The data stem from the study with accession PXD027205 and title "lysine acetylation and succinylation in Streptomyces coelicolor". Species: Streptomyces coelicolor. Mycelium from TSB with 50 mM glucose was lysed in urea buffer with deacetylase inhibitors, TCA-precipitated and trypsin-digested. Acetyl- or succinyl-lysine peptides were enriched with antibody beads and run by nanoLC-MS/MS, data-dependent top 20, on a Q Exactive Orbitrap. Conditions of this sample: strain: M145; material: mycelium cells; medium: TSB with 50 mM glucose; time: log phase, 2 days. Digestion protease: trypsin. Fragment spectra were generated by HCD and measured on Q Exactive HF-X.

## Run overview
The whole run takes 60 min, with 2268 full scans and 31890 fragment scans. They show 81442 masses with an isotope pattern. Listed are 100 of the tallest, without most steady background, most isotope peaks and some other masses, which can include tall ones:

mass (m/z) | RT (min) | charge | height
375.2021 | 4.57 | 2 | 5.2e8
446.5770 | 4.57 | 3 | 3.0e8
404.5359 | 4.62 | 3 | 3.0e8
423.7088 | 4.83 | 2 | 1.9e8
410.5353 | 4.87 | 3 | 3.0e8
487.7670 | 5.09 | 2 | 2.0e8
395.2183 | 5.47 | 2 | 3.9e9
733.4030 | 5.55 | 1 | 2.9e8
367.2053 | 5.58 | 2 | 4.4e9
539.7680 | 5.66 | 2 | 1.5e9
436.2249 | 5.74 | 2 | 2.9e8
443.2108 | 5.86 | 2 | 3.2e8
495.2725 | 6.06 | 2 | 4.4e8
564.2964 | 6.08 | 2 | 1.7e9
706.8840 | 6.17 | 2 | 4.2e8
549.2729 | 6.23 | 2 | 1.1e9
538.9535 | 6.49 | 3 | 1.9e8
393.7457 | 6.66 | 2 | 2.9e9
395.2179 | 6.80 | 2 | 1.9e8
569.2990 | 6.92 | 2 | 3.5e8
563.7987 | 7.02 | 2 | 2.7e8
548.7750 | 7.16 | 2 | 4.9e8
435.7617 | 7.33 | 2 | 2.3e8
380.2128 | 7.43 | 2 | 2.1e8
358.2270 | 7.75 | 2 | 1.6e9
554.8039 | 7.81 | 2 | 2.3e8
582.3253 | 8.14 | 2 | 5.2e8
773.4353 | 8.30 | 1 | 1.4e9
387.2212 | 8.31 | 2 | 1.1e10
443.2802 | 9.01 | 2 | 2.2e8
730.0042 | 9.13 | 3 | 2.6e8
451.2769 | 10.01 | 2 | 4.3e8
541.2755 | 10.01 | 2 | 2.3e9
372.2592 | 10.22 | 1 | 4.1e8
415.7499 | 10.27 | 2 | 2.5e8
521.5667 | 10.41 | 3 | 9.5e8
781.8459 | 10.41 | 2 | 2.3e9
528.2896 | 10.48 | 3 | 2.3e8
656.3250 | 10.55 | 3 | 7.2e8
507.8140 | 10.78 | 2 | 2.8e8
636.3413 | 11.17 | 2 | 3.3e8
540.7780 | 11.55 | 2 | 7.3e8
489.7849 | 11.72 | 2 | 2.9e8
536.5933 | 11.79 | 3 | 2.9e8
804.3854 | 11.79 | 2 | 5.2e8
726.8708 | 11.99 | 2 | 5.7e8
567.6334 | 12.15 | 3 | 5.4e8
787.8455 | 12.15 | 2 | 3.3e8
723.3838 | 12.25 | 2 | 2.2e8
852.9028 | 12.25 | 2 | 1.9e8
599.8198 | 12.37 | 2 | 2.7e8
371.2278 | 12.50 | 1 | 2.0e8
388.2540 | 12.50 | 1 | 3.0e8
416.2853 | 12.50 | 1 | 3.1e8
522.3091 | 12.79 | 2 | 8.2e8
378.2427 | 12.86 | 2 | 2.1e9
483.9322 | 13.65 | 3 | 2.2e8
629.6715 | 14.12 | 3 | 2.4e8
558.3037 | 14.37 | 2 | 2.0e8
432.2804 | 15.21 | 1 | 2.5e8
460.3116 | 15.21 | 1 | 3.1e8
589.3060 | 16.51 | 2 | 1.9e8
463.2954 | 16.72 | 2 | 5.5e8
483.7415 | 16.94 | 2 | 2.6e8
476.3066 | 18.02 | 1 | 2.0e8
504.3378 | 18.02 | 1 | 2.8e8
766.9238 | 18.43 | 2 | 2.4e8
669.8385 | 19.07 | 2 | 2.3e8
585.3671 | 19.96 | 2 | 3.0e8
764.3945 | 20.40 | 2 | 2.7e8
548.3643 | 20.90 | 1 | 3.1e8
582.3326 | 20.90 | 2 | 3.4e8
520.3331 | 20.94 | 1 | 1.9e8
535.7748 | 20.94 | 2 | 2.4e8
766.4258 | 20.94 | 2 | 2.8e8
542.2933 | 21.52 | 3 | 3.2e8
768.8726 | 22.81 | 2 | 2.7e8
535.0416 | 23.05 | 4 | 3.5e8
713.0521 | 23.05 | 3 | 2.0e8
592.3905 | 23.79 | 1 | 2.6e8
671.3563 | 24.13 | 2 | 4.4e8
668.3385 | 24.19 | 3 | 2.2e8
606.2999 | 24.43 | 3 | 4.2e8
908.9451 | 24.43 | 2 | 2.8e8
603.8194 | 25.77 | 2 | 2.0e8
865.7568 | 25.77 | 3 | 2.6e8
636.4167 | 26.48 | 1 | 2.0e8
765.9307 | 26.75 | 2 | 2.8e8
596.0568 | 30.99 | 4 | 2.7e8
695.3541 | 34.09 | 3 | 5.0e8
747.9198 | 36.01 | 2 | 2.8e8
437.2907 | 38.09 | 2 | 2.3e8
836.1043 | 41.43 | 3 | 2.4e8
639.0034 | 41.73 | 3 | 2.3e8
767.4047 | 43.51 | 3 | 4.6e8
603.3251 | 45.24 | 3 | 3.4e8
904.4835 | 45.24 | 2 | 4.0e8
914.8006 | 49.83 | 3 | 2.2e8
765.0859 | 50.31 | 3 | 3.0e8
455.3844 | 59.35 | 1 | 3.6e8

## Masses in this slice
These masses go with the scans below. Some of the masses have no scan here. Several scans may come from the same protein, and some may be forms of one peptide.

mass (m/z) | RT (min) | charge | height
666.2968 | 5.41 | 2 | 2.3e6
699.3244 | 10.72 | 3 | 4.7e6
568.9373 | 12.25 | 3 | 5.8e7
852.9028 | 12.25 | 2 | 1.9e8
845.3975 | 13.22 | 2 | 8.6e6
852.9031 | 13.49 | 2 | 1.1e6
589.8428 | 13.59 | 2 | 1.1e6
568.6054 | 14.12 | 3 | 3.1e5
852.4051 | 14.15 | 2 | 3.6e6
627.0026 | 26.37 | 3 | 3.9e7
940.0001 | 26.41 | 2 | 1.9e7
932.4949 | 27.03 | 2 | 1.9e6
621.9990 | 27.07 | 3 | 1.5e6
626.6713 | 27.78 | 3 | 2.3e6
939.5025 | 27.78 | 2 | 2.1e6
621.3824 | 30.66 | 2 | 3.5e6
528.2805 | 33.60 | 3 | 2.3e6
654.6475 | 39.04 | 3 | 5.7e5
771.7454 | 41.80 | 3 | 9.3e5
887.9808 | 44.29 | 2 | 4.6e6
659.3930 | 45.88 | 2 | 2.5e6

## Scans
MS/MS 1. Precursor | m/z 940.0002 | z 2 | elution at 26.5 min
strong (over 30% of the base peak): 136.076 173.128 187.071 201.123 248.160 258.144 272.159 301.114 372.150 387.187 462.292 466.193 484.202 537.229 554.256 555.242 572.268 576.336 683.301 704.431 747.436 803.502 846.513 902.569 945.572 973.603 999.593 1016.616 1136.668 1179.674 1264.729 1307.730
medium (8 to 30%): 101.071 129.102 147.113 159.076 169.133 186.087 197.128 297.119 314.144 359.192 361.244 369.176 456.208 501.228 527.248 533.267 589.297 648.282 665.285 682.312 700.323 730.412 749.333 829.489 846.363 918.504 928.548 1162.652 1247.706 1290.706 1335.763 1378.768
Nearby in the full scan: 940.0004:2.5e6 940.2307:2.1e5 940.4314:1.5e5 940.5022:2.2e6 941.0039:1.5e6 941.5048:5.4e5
Possible peptides:
* SLGENAQYAVVK[Carbamyl]NTLTK	0.90
Protein: Large ribosomal subunit protein uL10 (rplJ, P41103)
Matched peaks: 173.128: a2, 1016.616: y9, 576.336: y5, 1179.674: y10, 201.123: b2, 747.436: y6, 301.114: GEN internal, 484.202: b5-17, 945.572: y8, 555.242: b6-17, 248.160: y2, 187.071: GE internal, 258.144: b3, 572.268: b6, 136.076: Imm-Y, 554.256: b6-18, 372.150: GENA internal, 462.292: y4, 1307.730: y11, 387.187: b4, 683.301: b7-17, 314.144: NAQ internal, 1162.652: y10-17, 147.113: y1, 1290.706: y11-17, 730.412: y6-17, 361.244: y3, 129.102: y1-18, 186.087: NA internal, 1378.768: y12, 369.176: b4-18, 928.548: y8-17, 501.228: b5, 159.076: GE-28 internal, 101.071: Imm-Q, 700.323: b7, 359.192: a4, 682.312: b7-18, 846.363: b8-17

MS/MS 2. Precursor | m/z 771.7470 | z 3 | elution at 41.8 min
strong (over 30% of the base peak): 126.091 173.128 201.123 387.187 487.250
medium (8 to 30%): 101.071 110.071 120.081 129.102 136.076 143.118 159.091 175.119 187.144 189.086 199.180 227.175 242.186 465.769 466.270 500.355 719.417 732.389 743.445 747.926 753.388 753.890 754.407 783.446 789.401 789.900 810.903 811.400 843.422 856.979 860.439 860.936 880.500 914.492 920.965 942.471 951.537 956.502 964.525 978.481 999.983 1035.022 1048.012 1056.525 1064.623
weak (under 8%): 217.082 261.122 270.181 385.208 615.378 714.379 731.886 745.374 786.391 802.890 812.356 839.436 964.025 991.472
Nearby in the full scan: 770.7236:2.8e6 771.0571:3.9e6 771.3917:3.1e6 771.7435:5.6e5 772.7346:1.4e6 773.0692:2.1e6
Possible peptides:
* SEK[Acetyl]VDFAGPYLLAHQDVLIR	0.99
Protein: Glutamate binding protein (gluB, O50494)
Matched peaks: 126.091: Imm-K(ac)-17, 387.187: b3, 136.076: Imm-Y, 175.119: y1, 951.537: y8, 747.926: y13^2, 120.081: Imm-F, 880.500: y7, 914.492: y16^2, 1064.623: y9, 143.118: Imm-K(ac), 101.071: Imm-Q, 783.446: y14^2, 719.417: y12^2, 110.071: Imm-H, 500.355: y4, 743.445: y6, 189.086: a2, 856.979: y15^2, 964.525: y17^2 M+1, 385.208: K[Acetyl]VD internal, 964.025: y17^2, 217.082: b2, 615.378: y5

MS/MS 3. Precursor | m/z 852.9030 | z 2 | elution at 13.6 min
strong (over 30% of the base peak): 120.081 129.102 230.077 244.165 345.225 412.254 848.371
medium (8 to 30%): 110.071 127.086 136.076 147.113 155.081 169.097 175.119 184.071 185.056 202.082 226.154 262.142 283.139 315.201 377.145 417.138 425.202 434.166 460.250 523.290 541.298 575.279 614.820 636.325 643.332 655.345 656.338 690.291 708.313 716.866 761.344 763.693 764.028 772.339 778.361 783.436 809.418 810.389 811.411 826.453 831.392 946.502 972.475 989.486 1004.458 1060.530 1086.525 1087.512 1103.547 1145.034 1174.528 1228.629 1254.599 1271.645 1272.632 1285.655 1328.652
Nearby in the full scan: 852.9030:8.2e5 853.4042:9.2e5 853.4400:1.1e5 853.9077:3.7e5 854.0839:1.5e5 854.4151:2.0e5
Possible peptides: no confident match

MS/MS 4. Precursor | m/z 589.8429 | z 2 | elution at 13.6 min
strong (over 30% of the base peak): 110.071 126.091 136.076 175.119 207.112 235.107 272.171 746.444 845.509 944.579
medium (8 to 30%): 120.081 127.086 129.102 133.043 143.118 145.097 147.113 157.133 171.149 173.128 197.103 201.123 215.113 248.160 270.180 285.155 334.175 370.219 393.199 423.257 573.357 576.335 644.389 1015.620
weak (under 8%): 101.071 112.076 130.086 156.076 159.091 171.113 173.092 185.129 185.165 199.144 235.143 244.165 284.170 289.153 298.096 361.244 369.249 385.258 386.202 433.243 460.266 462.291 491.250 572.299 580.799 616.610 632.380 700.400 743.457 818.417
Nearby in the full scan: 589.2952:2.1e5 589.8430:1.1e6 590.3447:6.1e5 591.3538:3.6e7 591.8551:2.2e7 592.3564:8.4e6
Against scan 1, the neutral mass is about 700.31 Da lighter. Shared peaks include that scan's y1, y2, y3, y4 and y5.
Possible peptides:
* YAVVK[Acetyl]NTLTK	0.99
Protein: Large ribosomal subunit protein uL10 (rplJ, P41103)
Matched peaks: 136.076: Imm-Y, 235.107: b2, 126.091: Imm-K(ac)-17, 207.112: a2, 746.444: y6, 845.509: y7, 944.579: y8, 129.102: y1-18, 576.335: y5, 334.175: b3, 171.149: VV-28 internal, 143.118: Imm-K(ac), 147.113: y1, 248.160: y2, 1015.620: y9, 423.257: y7^2, 270.180: VK[Acetyl] internal, 285.155: K[Acetyl]N internal, 130.086: y1-17, 462.291: y4, 199.144: VV internal, 171.113: AV internal, 361.244: y3, 386.202: K[Acetyl]NT internal, 433.243: b4, 369.249: VVK[Acetyl] internal

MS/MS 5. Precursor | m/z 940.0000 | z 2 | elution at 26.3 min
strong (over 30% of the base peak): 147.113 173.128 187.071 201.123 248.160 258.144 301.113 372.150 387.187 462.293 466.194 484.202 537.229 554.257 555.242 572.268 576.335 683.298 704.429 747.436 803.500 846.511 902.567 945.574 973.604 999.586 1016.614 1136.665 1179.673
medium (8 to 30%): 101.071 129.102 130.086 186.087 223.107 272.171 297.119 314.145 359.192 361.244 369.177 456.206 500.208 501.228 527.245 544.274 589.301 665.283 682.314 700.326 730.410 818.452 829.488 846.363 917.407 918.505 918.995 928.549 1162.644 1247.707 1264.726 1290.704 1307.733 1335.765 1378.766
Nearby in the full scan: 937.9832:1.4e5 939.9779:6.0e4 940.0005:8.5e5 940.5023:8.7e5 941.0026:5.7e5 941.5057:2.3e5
The same precursor as scan 1 and at about the same time. The peaks in common include that scan's y4, y5, y6, y8, y9, y10, y11 and y12.
Possible peptides:
* SLGENAQYAVVK[Carbamyl]NTLTK	0.90
Protein: Large ribosomal subunit protein uL10 (rplJ, P41103)
Matched peaks: 173.128: a2, 1016.614: y9, 576.335: y5, 846.511: y7, 1179.673: y10, 201.123: b2, 484.202: b5-17, 747.436: y6, 301.113: GEN internal, 555.242: b6-17, 945.574: y8, 248.160: y2, 187.071: GE internal, 258.144: b3, 572.268: b6, 372.150: GENA internal, 554.257: b6-18, 147.113: y1, 462.293: y4, 999.586: y9-17, 387.187: b4, 683.298: b7-17, 1307.733: y11, 314.145: NAQ internal, 1290.704: y11-17, 1162.644: y10-17, 186.087: NA internal, 129.102: y1-18, 730.410: y6-17, 501.228: b5, 361.244: y3, 369.177: b4-18, 101.071: Imm-Q, 928.549: y8-17, 359.192: a4, 700.326: b7, 1378.766: y12, 682.314: b7-18, 130.086: y1-17, 917.407: b9-17, 544.274: a6, 846.363: b8-17

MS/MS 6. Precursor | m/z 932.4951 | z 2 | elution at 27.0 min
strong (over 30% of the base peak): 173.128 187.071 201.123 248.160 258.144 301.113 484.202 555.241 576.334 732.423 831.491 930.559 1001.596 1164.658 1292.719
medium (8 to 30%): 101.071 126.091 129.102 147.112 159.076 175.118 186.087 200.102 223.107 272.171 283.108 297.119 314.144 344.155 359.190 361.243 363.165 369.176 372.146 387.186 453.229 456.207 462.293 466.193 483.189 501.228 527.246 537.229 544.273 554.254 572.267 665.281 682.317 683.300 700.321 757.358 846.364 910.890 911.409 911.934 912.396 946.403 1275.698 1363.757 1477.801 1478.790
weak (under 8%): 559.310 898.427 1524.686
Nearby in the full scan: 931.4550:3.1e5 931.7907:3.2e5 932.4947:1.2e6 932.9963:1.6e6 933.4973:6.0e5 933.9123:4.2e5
Compared with scan 5, this peptide measures about 15.01 Da lighter. The peaks in common include scan 5's b5, b6, b7, y1, y2, y3, y4 and y5. Shifted by that mass: scan 5's y6 to 732.423, y7 to 831.491, y8 to 930.559, y9 to 1001.596, y10 to 1164.658.
Possible peptides:
* SLGENAQYAVVK[Formyl]NTLTK	0.90
Protein: Large ribosomal subunit protein uL10 (rplJ, P41103)
Matched peaks: 1001.596: y9, 831.491: y7, 1164.658: y10, 732.423: y6, 173.128: a2, 930.559: y8, 201.123: b2, 576.334: y5, 301.113: GEN internal, 484.202: b5-17, 187.071: GE internal, 555.241: b6-17, 1292.719: y11, 258.144: b3, 248.160: y2, 554.254: b6-18, 572.267: b6, 462.293: y4, 1363.757: y12, 1275.698: y11-17, 147.112: y1, 361.243: y3, 186.087: NA internal, 314.144: NAQ internal, 387.186: b4, 683.300: b7-17, 369.176: b4-18, 129.102: y1-18, 846.364: b8-17, 359.190: a4, 1477.801: y13, 159.076: GE-28 internal, 101.071: Imm-Q, 501.228: b5, 700.321: b7, 682.317: b7-18, 544.273: a6, 363.165: AQY internal, 200.102: AQ internal, 559.310: y5-17

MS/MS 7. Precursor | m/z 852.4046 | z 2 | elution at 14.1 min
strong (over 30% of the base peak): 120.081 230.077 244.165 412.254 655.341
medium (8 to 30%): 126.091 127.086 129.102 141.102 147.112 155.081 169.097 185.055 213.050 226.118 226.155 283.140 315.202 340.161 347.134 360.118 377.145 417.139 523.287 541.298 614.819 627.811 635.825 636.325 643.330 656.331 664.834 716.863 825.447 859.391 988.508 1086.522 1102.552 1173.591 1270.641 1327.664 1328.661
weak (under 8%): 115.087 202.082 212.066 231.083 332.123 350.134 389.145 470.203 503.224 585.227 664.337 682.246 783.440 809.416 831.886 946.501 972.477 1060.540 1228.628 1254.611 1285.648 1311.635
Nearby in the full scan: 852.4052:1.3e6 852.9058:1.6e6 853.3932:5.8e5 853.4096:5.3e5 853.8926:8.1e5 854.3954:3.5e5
Possible peptides:
* DNFGPANYK[Acetyl]NEPAPK	0.99
Protein: Glutamate binding protein (gluB, O50494)
Matched peaks: 244.165: y2, 412.254: y4, 230.077: b2, 120.081: Imm-F, 655.341: y6, 825.447: y7, 1102.552: y9, 988.508: y8, 636.325: y11^2 M+1, 1270.641: y11, 635.825: y11^2, 1328.661: y12 M+1, 226.155: y2-18, 1327.664: y12, 283.140: PAN internal, 155.081: GP internal, 169.097: PA internal, 541.298: y5, 523.287: y5-18, 417.139: b4-17, 377.145: b3, 129.102: y1-18, 664.834: y12^2 M+1, 315.202: y3, 127.086: GP-28 internal, 226.118: GPA internal, 126.091: Imm-K(ac)-17, 147.112: y1, 1173.591: y10, 360.118: b3-17, 213.050: b2-17, 141.102: PA-28 internal, 340.161: GPAN internal, 212.066: b2-18, 202.082: a2, 585.227: b6-17, 664.337: y12^2, 231.083: b2 M+1

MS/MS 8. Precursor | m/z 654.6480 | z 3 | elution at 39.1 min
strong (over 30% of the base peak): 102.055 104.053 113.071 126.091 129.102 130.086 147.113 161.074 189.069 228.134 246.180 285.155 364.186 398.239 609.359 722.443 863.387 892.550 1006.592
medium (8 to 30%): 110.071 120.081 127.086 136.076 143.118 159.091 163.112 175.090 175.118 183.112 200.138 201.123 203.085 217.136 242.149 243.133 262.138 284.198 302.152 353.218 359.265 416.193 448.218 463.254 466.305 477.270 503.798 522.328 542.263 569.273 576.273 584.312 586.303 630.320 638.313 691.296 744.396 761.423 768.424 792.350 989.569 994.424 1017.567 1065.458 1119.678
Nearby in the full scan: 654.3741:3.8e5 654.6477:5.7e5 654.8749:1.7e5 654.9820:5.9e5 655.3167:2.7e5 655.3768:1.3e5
Possible peptides:
* AK[Acetyl]INDALEAMATDGAWDK	0.99
Protein: Glutamate binding protein (gluB, O50494)
Matched peaks: 126.091: Imm-K(ac)-17, 147.113: y1, 398.239: K[Acetyl]IN internal, 104.053: Imm-M, 102.055: Imm-E, 129.102: y1-18, 130.086: y1-17, 863.387: y8, 792.350: y7, 576.273: y5, 242.149: b2, 448.218: y3, 768.424: b7, 159.091: Imm-W, 262.138: y2, 994.424: y9, 691.296: y6, 143.118: Imm-K(ac), 638.313: b6-17, 1065.458: y10

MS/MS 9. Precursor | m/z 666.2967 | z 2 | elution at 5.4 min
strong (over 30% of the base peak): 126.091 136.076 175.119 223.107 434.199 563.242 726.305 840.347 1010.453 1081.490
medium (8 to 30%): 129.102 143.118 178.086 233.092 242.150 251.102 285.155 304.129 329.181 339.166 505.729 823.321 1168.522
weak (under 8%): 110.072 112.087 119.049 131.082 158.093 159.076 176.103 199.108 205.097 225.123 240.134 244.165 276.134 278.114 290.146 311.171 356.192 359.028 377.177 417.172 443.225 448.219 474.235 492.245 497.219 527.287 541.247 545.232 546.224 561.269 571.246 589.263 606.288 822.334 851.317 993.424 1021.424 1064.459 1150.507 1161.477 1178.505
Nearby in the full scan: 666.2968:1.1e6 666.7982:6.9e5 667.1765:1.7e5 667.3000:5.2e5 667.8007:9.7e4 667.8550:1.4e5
Possible peptides:
* YSAK[Acetyl]NYEGSDR	0.99
Protein: Luciferase-like domain-containing protein (SCO1453, Q9L106)
Matched peaks: 126.091: Imm-K(ac)-17, 840.347: y7, 136.076: Imm-Y, 434.199: y4, 726.305: y6, 563.242: y5, 223.107: a2, 1010.453: y8, 1081.490: y9, 175.119: y1, 233.092: b2-18, 251.102: b2, 242.150: AK[Acetyl] internal, 1168.522: y10, 304.129: b3-18, 329.181: SAK[Acetyl] internal, 823.321: y7-17, 285.155: K[Acetyl]N internal, 143.118: Imm-K(ac), 505.729: y8^2, 356.192: AK[Acetyl]N internal, 492.245: b4, 545.232: y5-18, 377.177: y3, 589.263: b5-17, 131.082: SA-28 internal, 290.146: y2, 311.171: SAK[Acetyl]-18 internal, 448.219: K[Acetyl]NY internal, 159.076: SA internal, 497.219: y8-17^2, 822.334: y7-18, 1150.507: y10-18, 278.114: NY internal, 606.288: b5, 417.172: y4-17, 993.424: y8-17, 541.247: y9^2, 474.235: b4-18, 443.225: SAK[Acetyl]N internal, 1064.459: y9-17, 158.093: y1-17, 112.087: Imm-R-17

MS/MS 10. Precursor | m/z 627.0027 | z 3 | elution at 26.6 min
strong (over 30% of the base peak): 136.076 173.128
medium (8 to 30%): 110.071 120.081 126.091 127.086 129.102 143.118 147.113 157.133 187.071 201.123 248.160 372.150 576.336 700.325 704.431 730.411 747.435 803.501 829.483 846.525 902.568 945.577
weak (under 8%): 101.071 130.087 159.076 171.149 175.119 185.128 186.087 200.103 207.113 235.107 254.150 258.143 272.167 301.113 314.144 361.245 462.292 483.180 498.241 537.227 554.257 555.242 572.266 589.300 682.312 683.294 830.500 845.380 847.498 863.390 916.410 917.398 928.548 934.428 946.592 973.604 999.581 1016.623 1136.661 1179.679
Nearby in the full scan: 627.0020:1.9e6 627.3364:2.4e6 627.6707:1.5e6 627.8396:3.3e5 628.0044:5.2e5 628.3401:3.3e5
Same neutral mass as scan 1, at another charge and at about the same time. Recurring here: that scan's y1, y2, y3, y4, y5, y6, y8 and y10.
Possible peptides:
* SLGENAQYAVVK[Carbamyl]NTLTK	0.90
Protein: Large ribosomal subunit protein uL10 (rplJ, P41103)
Matched peaks: 173.128: a2, 136.076: Imm-Y, 201.123: b2, 576.336: y5, 747.435: y6, 129.102: y1-18, 730.411: y6-17, 147.113: y1, 945.577: y8, 829.483: y7-17, 700.325: b7, 248.160: y2, 187.071: GE internal, 372.150: GENA internal, 301.113: GEN internal, 928.548: y8-17, 314.144: NAQ internal, 130.087: y1-17, 207.113: YA-28 internal, 462.292: y4, 235.107: YA internal, 863.390: b8, 101.071: Imm-Q, 683.294: b7-17, 554.257: b6-18, 934.428: b9, 555.242: b6-17, 258.143: b3, 1179.679: y10, 999.581: y9-17, 572.266: b6, 682.312: b7-18, 917.398: b9-17, 361.245: y3, 845.380: b8-18, 916.410: b9-18, 200.103: AQ internal, 186.087: NA internal, 159.076: GE-28 internal

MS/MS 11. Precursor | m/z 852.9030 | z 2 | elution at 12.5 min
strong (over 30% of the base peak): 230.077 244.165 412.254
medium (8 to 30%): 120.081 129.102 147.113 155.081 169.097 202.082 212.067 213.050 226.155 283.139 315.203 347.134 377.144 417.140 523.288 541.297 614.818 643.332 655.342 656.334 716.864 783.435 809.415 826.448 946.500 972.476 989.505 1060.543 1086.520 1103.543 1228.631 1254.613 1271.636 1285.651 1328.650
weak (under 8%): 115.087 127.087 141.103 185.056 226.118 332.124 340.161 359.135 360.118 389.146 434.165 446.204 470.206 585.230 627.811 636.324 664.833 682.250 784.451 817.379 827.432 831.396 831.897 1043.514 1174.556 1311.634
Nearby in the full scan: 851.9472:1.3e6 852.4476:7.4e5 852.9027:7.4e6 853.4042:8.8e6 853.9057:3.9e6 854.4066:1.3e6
Compared with scan 7, the neutral mass is about 1.00 Da heavier. The peaks in common include scan 7's b2, b3, y1, y2, y3, y4, y5 and y6. Moved by the same mass, divided by the ion's charge: that scan's y7 to 826.448, y8 to 989.505, y9 to 1103.543, y11 to 1271.636, y11^2 to 636.324.
Possible peptides:
* DNFGPANYK[Carbamyl]NEPAPK	0.90
Protein: Glutamate binding protein (gluB, O50494)
Matched peaks: 230.077: b2, 244.165: y2, 412.254: y4, 120.081: Imm-F, 655.342: y6, 283.139: PAN internal, 226.155: y2-18, 377.144: b3, 417.140: b4-17, 1103.543: y9, 1271.636: y11, 826.448: y7, 809.415: y7-17, 1086.520: y9-17, 202.082: a2, 1254.613: y11-17, 989.505: y8, 972.476: y8-17, 212.067: b2-18, 169.097: PA internal, 155.081: GP internal, 1328.650: y12, 213.050: b2-17, 129.102: y1-18, 315.203: y3, 523.288: y5-18, 541.297: y5, 147.113: y1, 1311.634: y12-17, 627.811: y11-17^2, 360.118: b3-17, 127.087: GP-28 internal, 636.324: y11^2, 141.103: PA-28 internal, 434.165: b4, 340.161: GPAN internal, 226.118: GPA internal, 585.230: b6-17, 359.135: b3-18, 664.833: y12^2, 446.204: PANY internal

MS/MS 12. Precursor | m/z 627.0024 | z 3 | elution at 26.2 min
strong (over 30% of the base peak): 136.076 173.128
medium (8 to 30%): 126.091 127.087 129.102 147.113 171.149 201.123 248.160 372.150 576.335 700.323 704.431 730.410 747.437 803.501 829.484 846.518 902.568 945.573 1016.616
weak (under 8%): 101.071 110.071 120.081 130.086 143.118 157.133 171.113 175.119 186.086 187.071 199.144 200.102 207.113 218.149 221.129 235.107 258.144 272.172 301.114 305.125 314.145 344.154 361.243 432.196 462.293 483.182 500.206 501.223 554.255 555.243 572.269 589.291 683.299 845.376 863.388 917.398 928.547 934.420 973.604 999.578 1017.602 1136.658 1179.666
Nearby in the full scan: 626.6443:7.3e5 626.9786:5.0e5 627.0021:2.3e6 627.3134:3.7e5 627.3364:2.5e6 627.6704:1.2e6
The same neutral mass as scan 5, in a different charge state and at about the same time. Recurring here: that scan's y3, y4, y5, y6, y7, y8, y9 and y10.
Possible peptides:
* SLGENAQYAVVK[Carbamyl]NTLTK	0.90
Protein: Large ribosomal subunit protein uL10 (rplJ, P41103)
Matched peaks: 173.128: a2, 136.076: Imm-Y, 201.123: b2, 171.149: VV-28 internal, 576.335: y5, 846.518: y7, 747.437: y6, 730.410: y6-17, 700.323: b7, 129.102: y1-18, 147.113: y1, 248.160: y2, 945.573: y8, 829.484: y7-17, 372.150: GENA internal, 1016.616: y9, 199.144: VV internal, 301.114: GEN internal, 130.086: y1-17, 928.547: y8-17, 683.299: b7-17, 235.107: YA internal, 187.071: GE internal, 101.071: Imm-Q, 462.293: y4, 863.388: b8, 143.118: LG-28 internal, 314.145: NAQ internal, 572.269: b6, 1179.666: y10, 258.144: b3, 207.113: YA-28 internal, 554.255: b6-18, 934.420: b9, 361.243: y3, 999.578: y9-17, 917.398: b9-17, 555.243: b6-17, 186.086: NA internal, 501.223: b5, 171.113: LG internal, 200.102: AQ internal, 845.376: b8-18

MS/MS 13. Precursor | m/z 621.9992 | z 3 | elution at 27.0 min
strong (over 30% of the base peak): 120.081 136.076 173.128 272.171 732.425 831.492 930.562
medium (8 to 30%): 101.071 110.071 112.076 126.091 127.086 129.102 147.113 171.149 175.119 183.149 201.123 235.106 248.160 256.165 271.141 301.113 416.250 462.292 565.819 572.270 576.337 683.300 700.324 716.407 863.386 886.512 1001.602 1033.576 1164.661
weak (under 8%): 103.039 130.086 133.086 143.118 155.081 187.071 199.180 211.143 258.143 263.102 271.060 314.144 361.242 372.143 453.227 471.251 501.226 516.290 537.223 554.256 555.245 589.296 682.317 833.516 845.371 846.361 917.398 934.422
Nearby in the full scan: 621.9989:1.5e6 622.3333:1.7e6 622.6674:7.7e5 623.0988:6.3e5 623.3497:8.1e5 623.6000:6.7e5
The same neutral mass as scan 6, at another charge and at about the same time. Recurring here: that scan's y3, y4, y5, y6, y7, y8, y9 and y10.
Possible peptides:
* SLGENAQYAVVK[Formyl]NTLTK	0.90
Protein: Large ribosomal subunit protein uL10 (rplJ, P41103)
Matched peaks: 136.076: Imm-Y, 173.128: a2, 831.492: y7, 732.425: y6, 930.562: y8, 129.102: y1-18, 576.337: y5, 201.123: b2, 1001.602: y9, 700.324: b7, 248.160: y2, 147.113: y1, 235.106: YA internal, 683.300: b7-17, 1164.661: y10, 863.386: b8, 416.250: y7^2, 462.292: y4, 301.113: GEN internal, 256.165: VK[Formyl] internal, 101.071: Imm-Q, 572.270: b6, 271.141: K[Formyl]N internal, 187.071: GE internal, 130.086: y1-17, 501.226: b5, 682.317: b7-18, 554.256: b6-18, 361.242: y3, 917.398: b9-17, 845.371: b8-18, 314.144: NAQ internal, 846.361: b8-17, 258.143: b3, 555.245: b6-17, 934.422: b9

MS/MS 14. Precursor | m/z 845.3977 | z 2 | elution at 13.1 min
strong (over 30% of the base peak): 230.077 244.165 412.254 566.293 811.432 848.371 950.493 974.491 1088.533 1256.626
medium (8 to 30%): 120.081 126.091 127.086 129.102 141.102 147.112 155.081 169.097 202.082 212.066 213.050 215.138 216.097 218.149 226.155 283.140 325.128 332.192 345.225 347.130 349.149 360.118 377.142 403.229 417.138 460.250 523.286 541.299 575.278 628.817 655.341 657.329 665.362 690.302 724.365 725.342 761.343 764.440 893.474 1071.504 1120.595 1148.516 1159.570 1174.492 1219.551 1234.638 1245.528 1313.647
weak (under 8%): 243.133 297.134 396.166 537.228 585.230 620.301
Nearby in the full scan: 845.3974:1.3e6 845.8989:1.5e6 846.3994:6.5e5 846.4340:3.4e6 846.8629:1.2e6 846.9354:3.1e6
Compared with scan 7, this peptide measures about 14.01 Da lighter. The peaks in common include that scan's b2, b3, y1, y2, y4, y5 and y6. Moved by the same mass: that scan's y7 to 811.432, y8 to 974.491, y9 to 1088.533, y10 to 1159.570, y11 to 1256.626.
Possible peptides:
* DNFGPANYK[Formyl]NEPAPK	0.90
Protein: Glutamate binding protein (gluB, O50494)
Matched peaks: 230.077: b2, 244.165: y2, 412.254: y4, 1088.533: y9, 974.491: y8, 811.432: y7, 1256.626: y11, 120.081: Imm-F, 628.817: y11^2, 1313.647: y12, 655.341: y6, 283.140: PAN internal, 1159.570: y10, 226.155: y2-18, 147.112: y1, 169.097: PA internal, 129.102: y1-18, 155.081: GP internal, 377.142: b3, 417.138: b4-17, 213.050: b2-17, 657.329: y12^2, 202.082: a2, 523.286: y5-18, 212.066: b2-18, 541.299: y5, 360.118: b3-17, 127.086: GP-28 internal, 141.102: PA-28 internal, 349.149: a3, 1071.504: y9-17, 620.301: y11-17^2, 585.230: b6-17

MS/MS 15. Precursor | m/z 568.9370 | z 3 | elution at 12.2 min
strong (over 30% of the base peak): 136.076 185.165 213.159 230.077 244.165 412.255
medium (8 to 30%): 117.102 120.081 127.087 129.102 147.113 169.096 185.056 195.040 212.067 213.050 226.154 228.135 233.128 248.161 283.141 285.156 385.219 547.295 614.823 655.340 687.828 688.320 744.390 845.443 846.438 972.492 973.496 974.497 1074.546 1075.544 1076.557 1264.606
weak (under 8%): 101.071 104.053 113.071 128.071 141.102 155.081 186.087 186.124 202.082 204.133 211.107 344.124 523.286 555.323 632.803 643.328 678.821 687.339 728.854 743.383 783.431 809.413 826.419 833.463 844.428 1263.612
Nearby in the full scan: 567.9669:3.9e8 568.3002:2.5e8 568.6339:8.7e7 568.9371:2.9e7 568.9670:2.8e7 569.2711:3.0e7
Possible peptides:
* DNFGPANYK[Acetyl]NEPAPK isolated at M+1	0.45
* DNFGPAN[Deamidated]YK[Acetyl]NEPAPK	0.30
A deamidated peptide is hard to tell from a heavier isotope of the unmodified one.
Protein: Glutamate binding protein (gluB, O50494), if the peptide is right
Matched peaks for the leading candidate: 244.165: y2, 230.077: b2, 136.076: Imm-Y, 412.255: y4, 655.340: y6, 120.081: Imm-F, 147.113: y1, 129.102: y1-18, 213.050: b2-17, 226.154: y2-18, 283.141: PAN internal, 212.067: b2-18, 202.082: a2, 523.286: y5-18

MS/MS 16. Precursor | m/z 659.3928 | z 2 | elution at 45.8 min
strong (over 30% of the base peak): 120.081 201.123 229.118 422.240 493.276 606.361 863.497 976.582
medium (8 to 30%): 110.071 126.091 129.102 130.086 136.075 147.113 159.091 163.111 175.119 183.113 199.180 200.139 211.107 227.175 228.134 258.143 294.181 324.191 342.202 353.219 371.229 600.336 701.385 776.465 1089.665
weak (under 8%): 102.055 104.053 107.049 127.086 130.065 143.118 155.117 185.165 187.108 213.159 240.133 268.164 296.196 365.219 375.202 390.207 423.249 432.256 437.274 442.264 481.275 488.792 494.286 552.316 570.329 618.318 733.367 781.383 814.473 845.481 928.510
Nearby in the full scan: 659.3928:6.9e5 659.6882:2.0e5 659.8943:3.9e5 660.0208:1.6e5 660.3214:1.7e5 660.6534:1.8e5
Possible peptides:
* EVLLSK[Acetyl]LAGAFK	0.99
Protein: Large ribosomal subunit protein uL10 (rplJ, P41103)
Matched peaks: 863.497: y8, 201.123: a2, 229.118: b2, 976.582: y9, 493.276: y5, 606.361: y6, 120.081: Imm-F, 422.240: y4, 126.091: Imm-K(ac)-17, 342.202: b3, 1089.665: y10, 776.465: y7, 199.180: LL-28 internal, 324.191: b3-18, 147.113: y1, 294.181: y2, 129.102: y1-18, 211.107: b2-18, 258.143: SK[Acetyl] internal, 371.229: LSK[Acetyl] internal, 227.175: LL internal, 353.219: LSK[Acetyl]-18 internal, 130.086: y1-17, 365.219: y3, 240.133: SK[Acetyl]-18 internal, 102.055: a1, 432.256: y8^2, 143.118: Imm-K(ac), 423.249: y8-18^2, 213.159: VL internal, 185.165: VL-28 internal, 488.792: y9^2, 437.274: b4-18, 442.264: SK[Acetyl]LA internal, 845.481: y8-18

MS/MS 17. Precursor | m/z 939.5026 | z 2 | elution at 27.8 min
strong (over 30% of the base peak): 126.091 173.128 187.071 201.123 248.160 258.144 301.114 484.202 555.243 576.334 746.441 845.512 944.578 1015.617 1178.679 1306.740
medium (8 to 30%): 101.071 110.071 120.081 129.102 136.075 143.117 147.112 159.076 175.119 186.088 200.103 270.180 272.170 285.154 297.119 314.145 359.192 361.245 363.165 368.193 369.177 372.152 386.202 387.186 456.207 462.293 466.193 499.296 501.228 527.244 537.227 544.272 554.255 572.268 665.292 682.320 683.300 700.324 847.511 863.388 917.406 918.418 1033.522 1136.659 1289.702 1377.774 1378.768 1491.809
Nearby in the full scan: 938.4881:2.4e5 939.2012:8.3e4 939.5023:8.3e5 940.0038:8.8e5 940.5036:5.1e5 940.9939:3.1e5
Against scan 4, this peptide measures about 699.32 Da heavier. Shared peaks include that scan's y2, y3, y4, y5, y6, y7, y8 and y9.
Possible peptides:
* SLGENAQYAVVK[Acetyl]NTLTK	0.99
Protein: Large ribosomal subunit protein uL10 (rplJ, P41103)
Matched peaks: 1015.617: y9, 1178.679: y10, 845.512: y7, 173.128: a2, 746.441: y6, 576.334: y5, 944.578: y8, 201.123: b2, 187.071: GE internal, 258.144: b3, 301.114: GEN internal, 484.202: b5-17, 1306.740: y11, 555.243: b6-17, 248.160: y2, 126.091: Imm-K(ac)-17, 572.268: b6, 462.293: y4, 372.152: GENA internal, 554.255: b6-18, 1289.702: y11-17, 147.112: y1, 129.102: y1-18, 387.186: b4, 1378.768: y12 M+1, 1377.774: y12, 314.145: NAQ internal, 369.177: b4-18, 361.245: y3, 683.300: b7-17, 186.088: NA internal, 136.075: Imm-Y, 1491.809: y13, 159.076: GE-28 internal, 386.202: K[Acetyl]NT internal, 501.228: b5, 285.154: K[Acetyl]N internal, 363.165: AQY internal, 359.192: a4, 270.180: VK[Acetyl] internal, 917.406: b9-17, 700.324: b7, 101.071: Imm-Q, 544.272: a6, 143.117: Imm-K(ac), 200.103: AQ internal, 863.388: b8, 368.193: K[Acetyl]NT-18 internal, 682.320: b7-18

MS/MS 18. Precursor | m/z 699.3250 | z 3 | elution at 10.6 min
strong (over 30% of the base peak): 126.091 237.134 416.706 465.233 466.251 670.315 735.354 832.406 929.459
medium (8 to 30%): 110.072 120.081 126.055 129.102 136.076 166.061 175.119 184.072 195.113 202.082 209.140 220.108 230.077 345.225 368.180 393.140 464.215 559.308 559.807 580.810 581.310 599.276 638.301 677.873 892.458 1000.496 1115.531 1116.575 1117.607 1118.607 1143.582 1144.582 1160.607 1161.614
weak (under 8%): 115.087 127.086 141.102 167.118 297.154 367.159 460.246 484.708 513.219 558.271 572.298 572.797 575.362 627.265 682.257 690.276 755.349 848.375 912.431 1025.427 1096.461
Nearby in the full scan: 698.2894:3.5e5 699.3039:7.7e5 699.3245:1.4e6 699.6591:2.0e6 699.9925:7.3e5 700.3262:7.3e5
Possible peptides:
* NDYGSK[Acetyl]GFGGAAPPPGDGPHR	0.99
Protein: UPF0098 protein SCO1794 (SCO1794, Q9X9Z8)
Matched peaks: 465.233: y9^2, 929.459: y9, 416.706: y8^2, 466.251: y4, 735.354: y7, 832.406: y8, 126.091: Imm-K(ac)-17, 368.180: y7^2, 230.077: b2, 175.119: y1, 136.076: Imm-Y, 110.072: Imm-H, 120.081: Imm-F, 393.140: b3, 202.082: a2, 195.113: PP internal, 638.301: y6, 1000.496: y10, 464.215: PPPGD internal, 167.118: PP-28 internal, 690.276: b6-17, 297.154: GAAP internal, 1025.427: b10, 513.219: b10^2, 912.431: y9-17, 484.708: b9^2, 367.159: PPGD internal, 1096.461: b11

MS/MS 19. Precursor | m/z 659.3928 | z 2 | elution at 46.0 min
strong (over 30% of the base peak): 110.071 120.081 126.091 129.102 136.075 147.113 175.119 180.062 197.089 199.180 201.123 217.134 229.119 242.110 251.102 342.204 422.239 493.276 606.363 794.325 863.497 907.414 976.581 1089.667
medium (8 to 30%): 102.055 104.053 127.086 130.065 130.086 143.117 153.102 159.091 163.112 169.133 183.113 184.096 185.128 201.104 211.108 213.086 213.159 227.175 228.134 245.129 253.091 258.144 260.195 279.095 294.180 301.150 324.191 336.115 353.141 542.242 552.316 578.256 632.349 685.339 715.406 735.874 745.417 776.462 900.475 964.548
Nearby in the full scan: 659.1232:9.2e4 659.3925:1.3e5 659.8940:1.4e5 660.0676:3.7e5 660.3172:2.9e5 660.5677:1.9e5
The same precursor as scan 16 and at about the same time. Recurring here: that scan's y2, y4, y5, y6, y7, y8, y9 and y10.
Possible peptides:
* EVLLSK[Acetyl]LAGAFK	0.99
Protein: Large ribosomal subunit protein uL10 (rplJ, P41103)
Matched peaks: 201.123: a2, 863.497: y8, 120.081: Imm-F, 229.119: b2, 126.091: Imm-K(ac)-17, 129.102: y1-18, 976.581: y9, 147.113: y1, 606.363: y6, 493.276: y5, 422.239: y4, 342.204: b3, 1089.667: y10, 294.180: y2, 130.086: y1-17, 776.462: y7, 324.191: b3-18, 102.055: a1, 211.108: b2-18, 143.117: Imm-K(ac)

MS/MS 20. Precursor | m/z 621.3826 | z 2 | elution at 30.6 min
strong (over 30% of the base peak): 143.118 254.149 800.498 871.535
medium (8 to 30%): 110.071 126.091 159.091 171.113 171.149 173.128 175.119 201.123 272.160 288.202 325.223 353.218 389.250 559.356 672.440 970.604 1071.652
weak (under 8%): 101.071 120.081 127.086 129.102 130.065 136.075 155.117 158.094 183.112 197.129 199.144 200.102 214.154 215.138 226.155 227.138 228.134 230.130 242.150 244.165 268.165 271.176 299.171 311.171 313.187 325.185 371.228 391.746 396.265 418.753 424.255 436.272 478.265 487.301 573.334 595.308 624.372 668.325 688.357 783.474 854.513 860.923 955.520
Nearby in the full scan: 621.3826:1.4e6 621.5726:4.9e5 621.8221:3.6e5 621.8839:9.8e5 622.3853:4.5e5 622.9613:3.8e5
Possible peptides:
* GLTVAQLK[Acetyl]TLR	0.99
Protein: Large ribosomal subunit protein uL10 (rplJ, P41103)
Matched peaks: 871.535: y7, 800.498: y6, 254.149: b3-18, 143.118: a2, 272.160: b3, 672.440: y5, 288.202: y2, 173.128: TV-28 internal, 171.113: b2, 559.356: y4, 970.604: y8, 175.119: y1, 389.250: y3, 1071.652: y9, 353.218: b4-18, 201.123: TV internal, 126.091: Imm-K(ac)-17, 200.102: AQ internal, 854.513: y7-17, 783.474: y6-17, 424.255: b5-18, 183.112: TV-18 internal, 101.071: Imm-Q, 391.746: y6-18^2, 371.228: b4, 197.129: LT-18 internal, 158.094: y1-17, 299.171: VAQ internal, 215.138: LT internal, 214.154: QL-28 internal, 242.150: QL internal, 244.165: a3, 436.272: y7^2, 313.187: AQL internal, 271.176: y2-17

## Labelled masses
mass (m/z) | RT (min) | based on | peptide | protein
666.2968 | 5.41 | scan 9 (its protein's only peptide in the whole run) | YSAK[Acetyl]NYEGSDR | Luciferase-like domain-containing protein (Q9L106) (rests on one peptide)
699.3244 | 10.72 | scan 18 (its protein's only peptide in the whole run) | NDYGSK[Acetyl]GFGGAAPPPGDGPHR | SCO1794 (rests on one peptide)
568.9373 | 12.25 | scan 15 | DNFGPANYK[Acetyl]NEPAPK isolated at M+1 (only a guess) | gluB, if the peptide is right
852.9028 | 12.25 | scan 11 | DNFGPANYK[Carbamyl]NEPAPK | gluB
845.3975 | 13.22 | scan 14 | DNFGPANYK[Formyl]NEPAPK | gluB
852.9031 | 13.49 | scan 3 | unknown | -
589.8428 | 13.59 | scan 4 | YAVVK[Acetyl]NTLTK | rplJ
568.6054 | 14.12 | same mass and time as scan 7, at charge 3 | DNFGPANYK[Acetyl]NEPAPK | gluB
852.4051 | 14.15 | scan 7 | DNFGPANYK[Acetyl]NEPAPK | gluB
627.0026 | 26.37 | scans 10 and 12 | SLGENAQYAVVK[Carbamyl]NTLTK | rplJ
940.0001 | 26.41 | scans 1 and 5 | SLGENAQYAVVK[Carbamyl]NTLTK | rplJ
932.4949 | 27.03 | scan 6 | SLGENAQYAVVK[Formyl]NTLTK | rplJ
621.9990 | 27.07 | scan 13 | SLGENAQYAVVK[Formyl]NTLTK | rplJ
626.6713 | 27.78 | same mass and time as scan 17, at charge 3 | SLGENAQYAVVK[Acetyl]NTLTK | rplJ
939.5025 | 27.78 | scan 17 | SLGENAQYAVVK[Acetyl]NTLTK | rplJ
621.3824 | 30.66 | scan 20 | GLTVAQLK[Acetyl]TLR | rplJ
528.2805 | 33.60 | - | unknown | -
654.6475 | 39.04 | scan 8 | AK[Acetyl]INDALEAMATDGAWDK | gluB
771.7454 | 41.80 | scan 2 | SEK[Acetyl]VDFAGPYLLAHQDVLIR | gluB
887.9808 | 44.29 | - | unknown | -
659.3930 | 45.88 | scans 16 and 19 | EVLLSK[Acetyl]LAGAFK | rplJ

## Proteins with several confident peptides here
- Scans 1, 4, 5, 6, 10, 12, 13, 16, 17, 19 and 20: 4 peptides of Large ribosomal subunit protein uL10 (rplJ, P41103). These scans cover residues 30-40, 42-58 and 130-141 of its 176 residues.
- Scans 2, 7, 8, 11 and 14: 3 peptides of Glutamate binding protein (gluB, O50494). These scans cover residues 114-133, 237-254 and 258-272 of its 278 residues. Scan 15 may belong here too.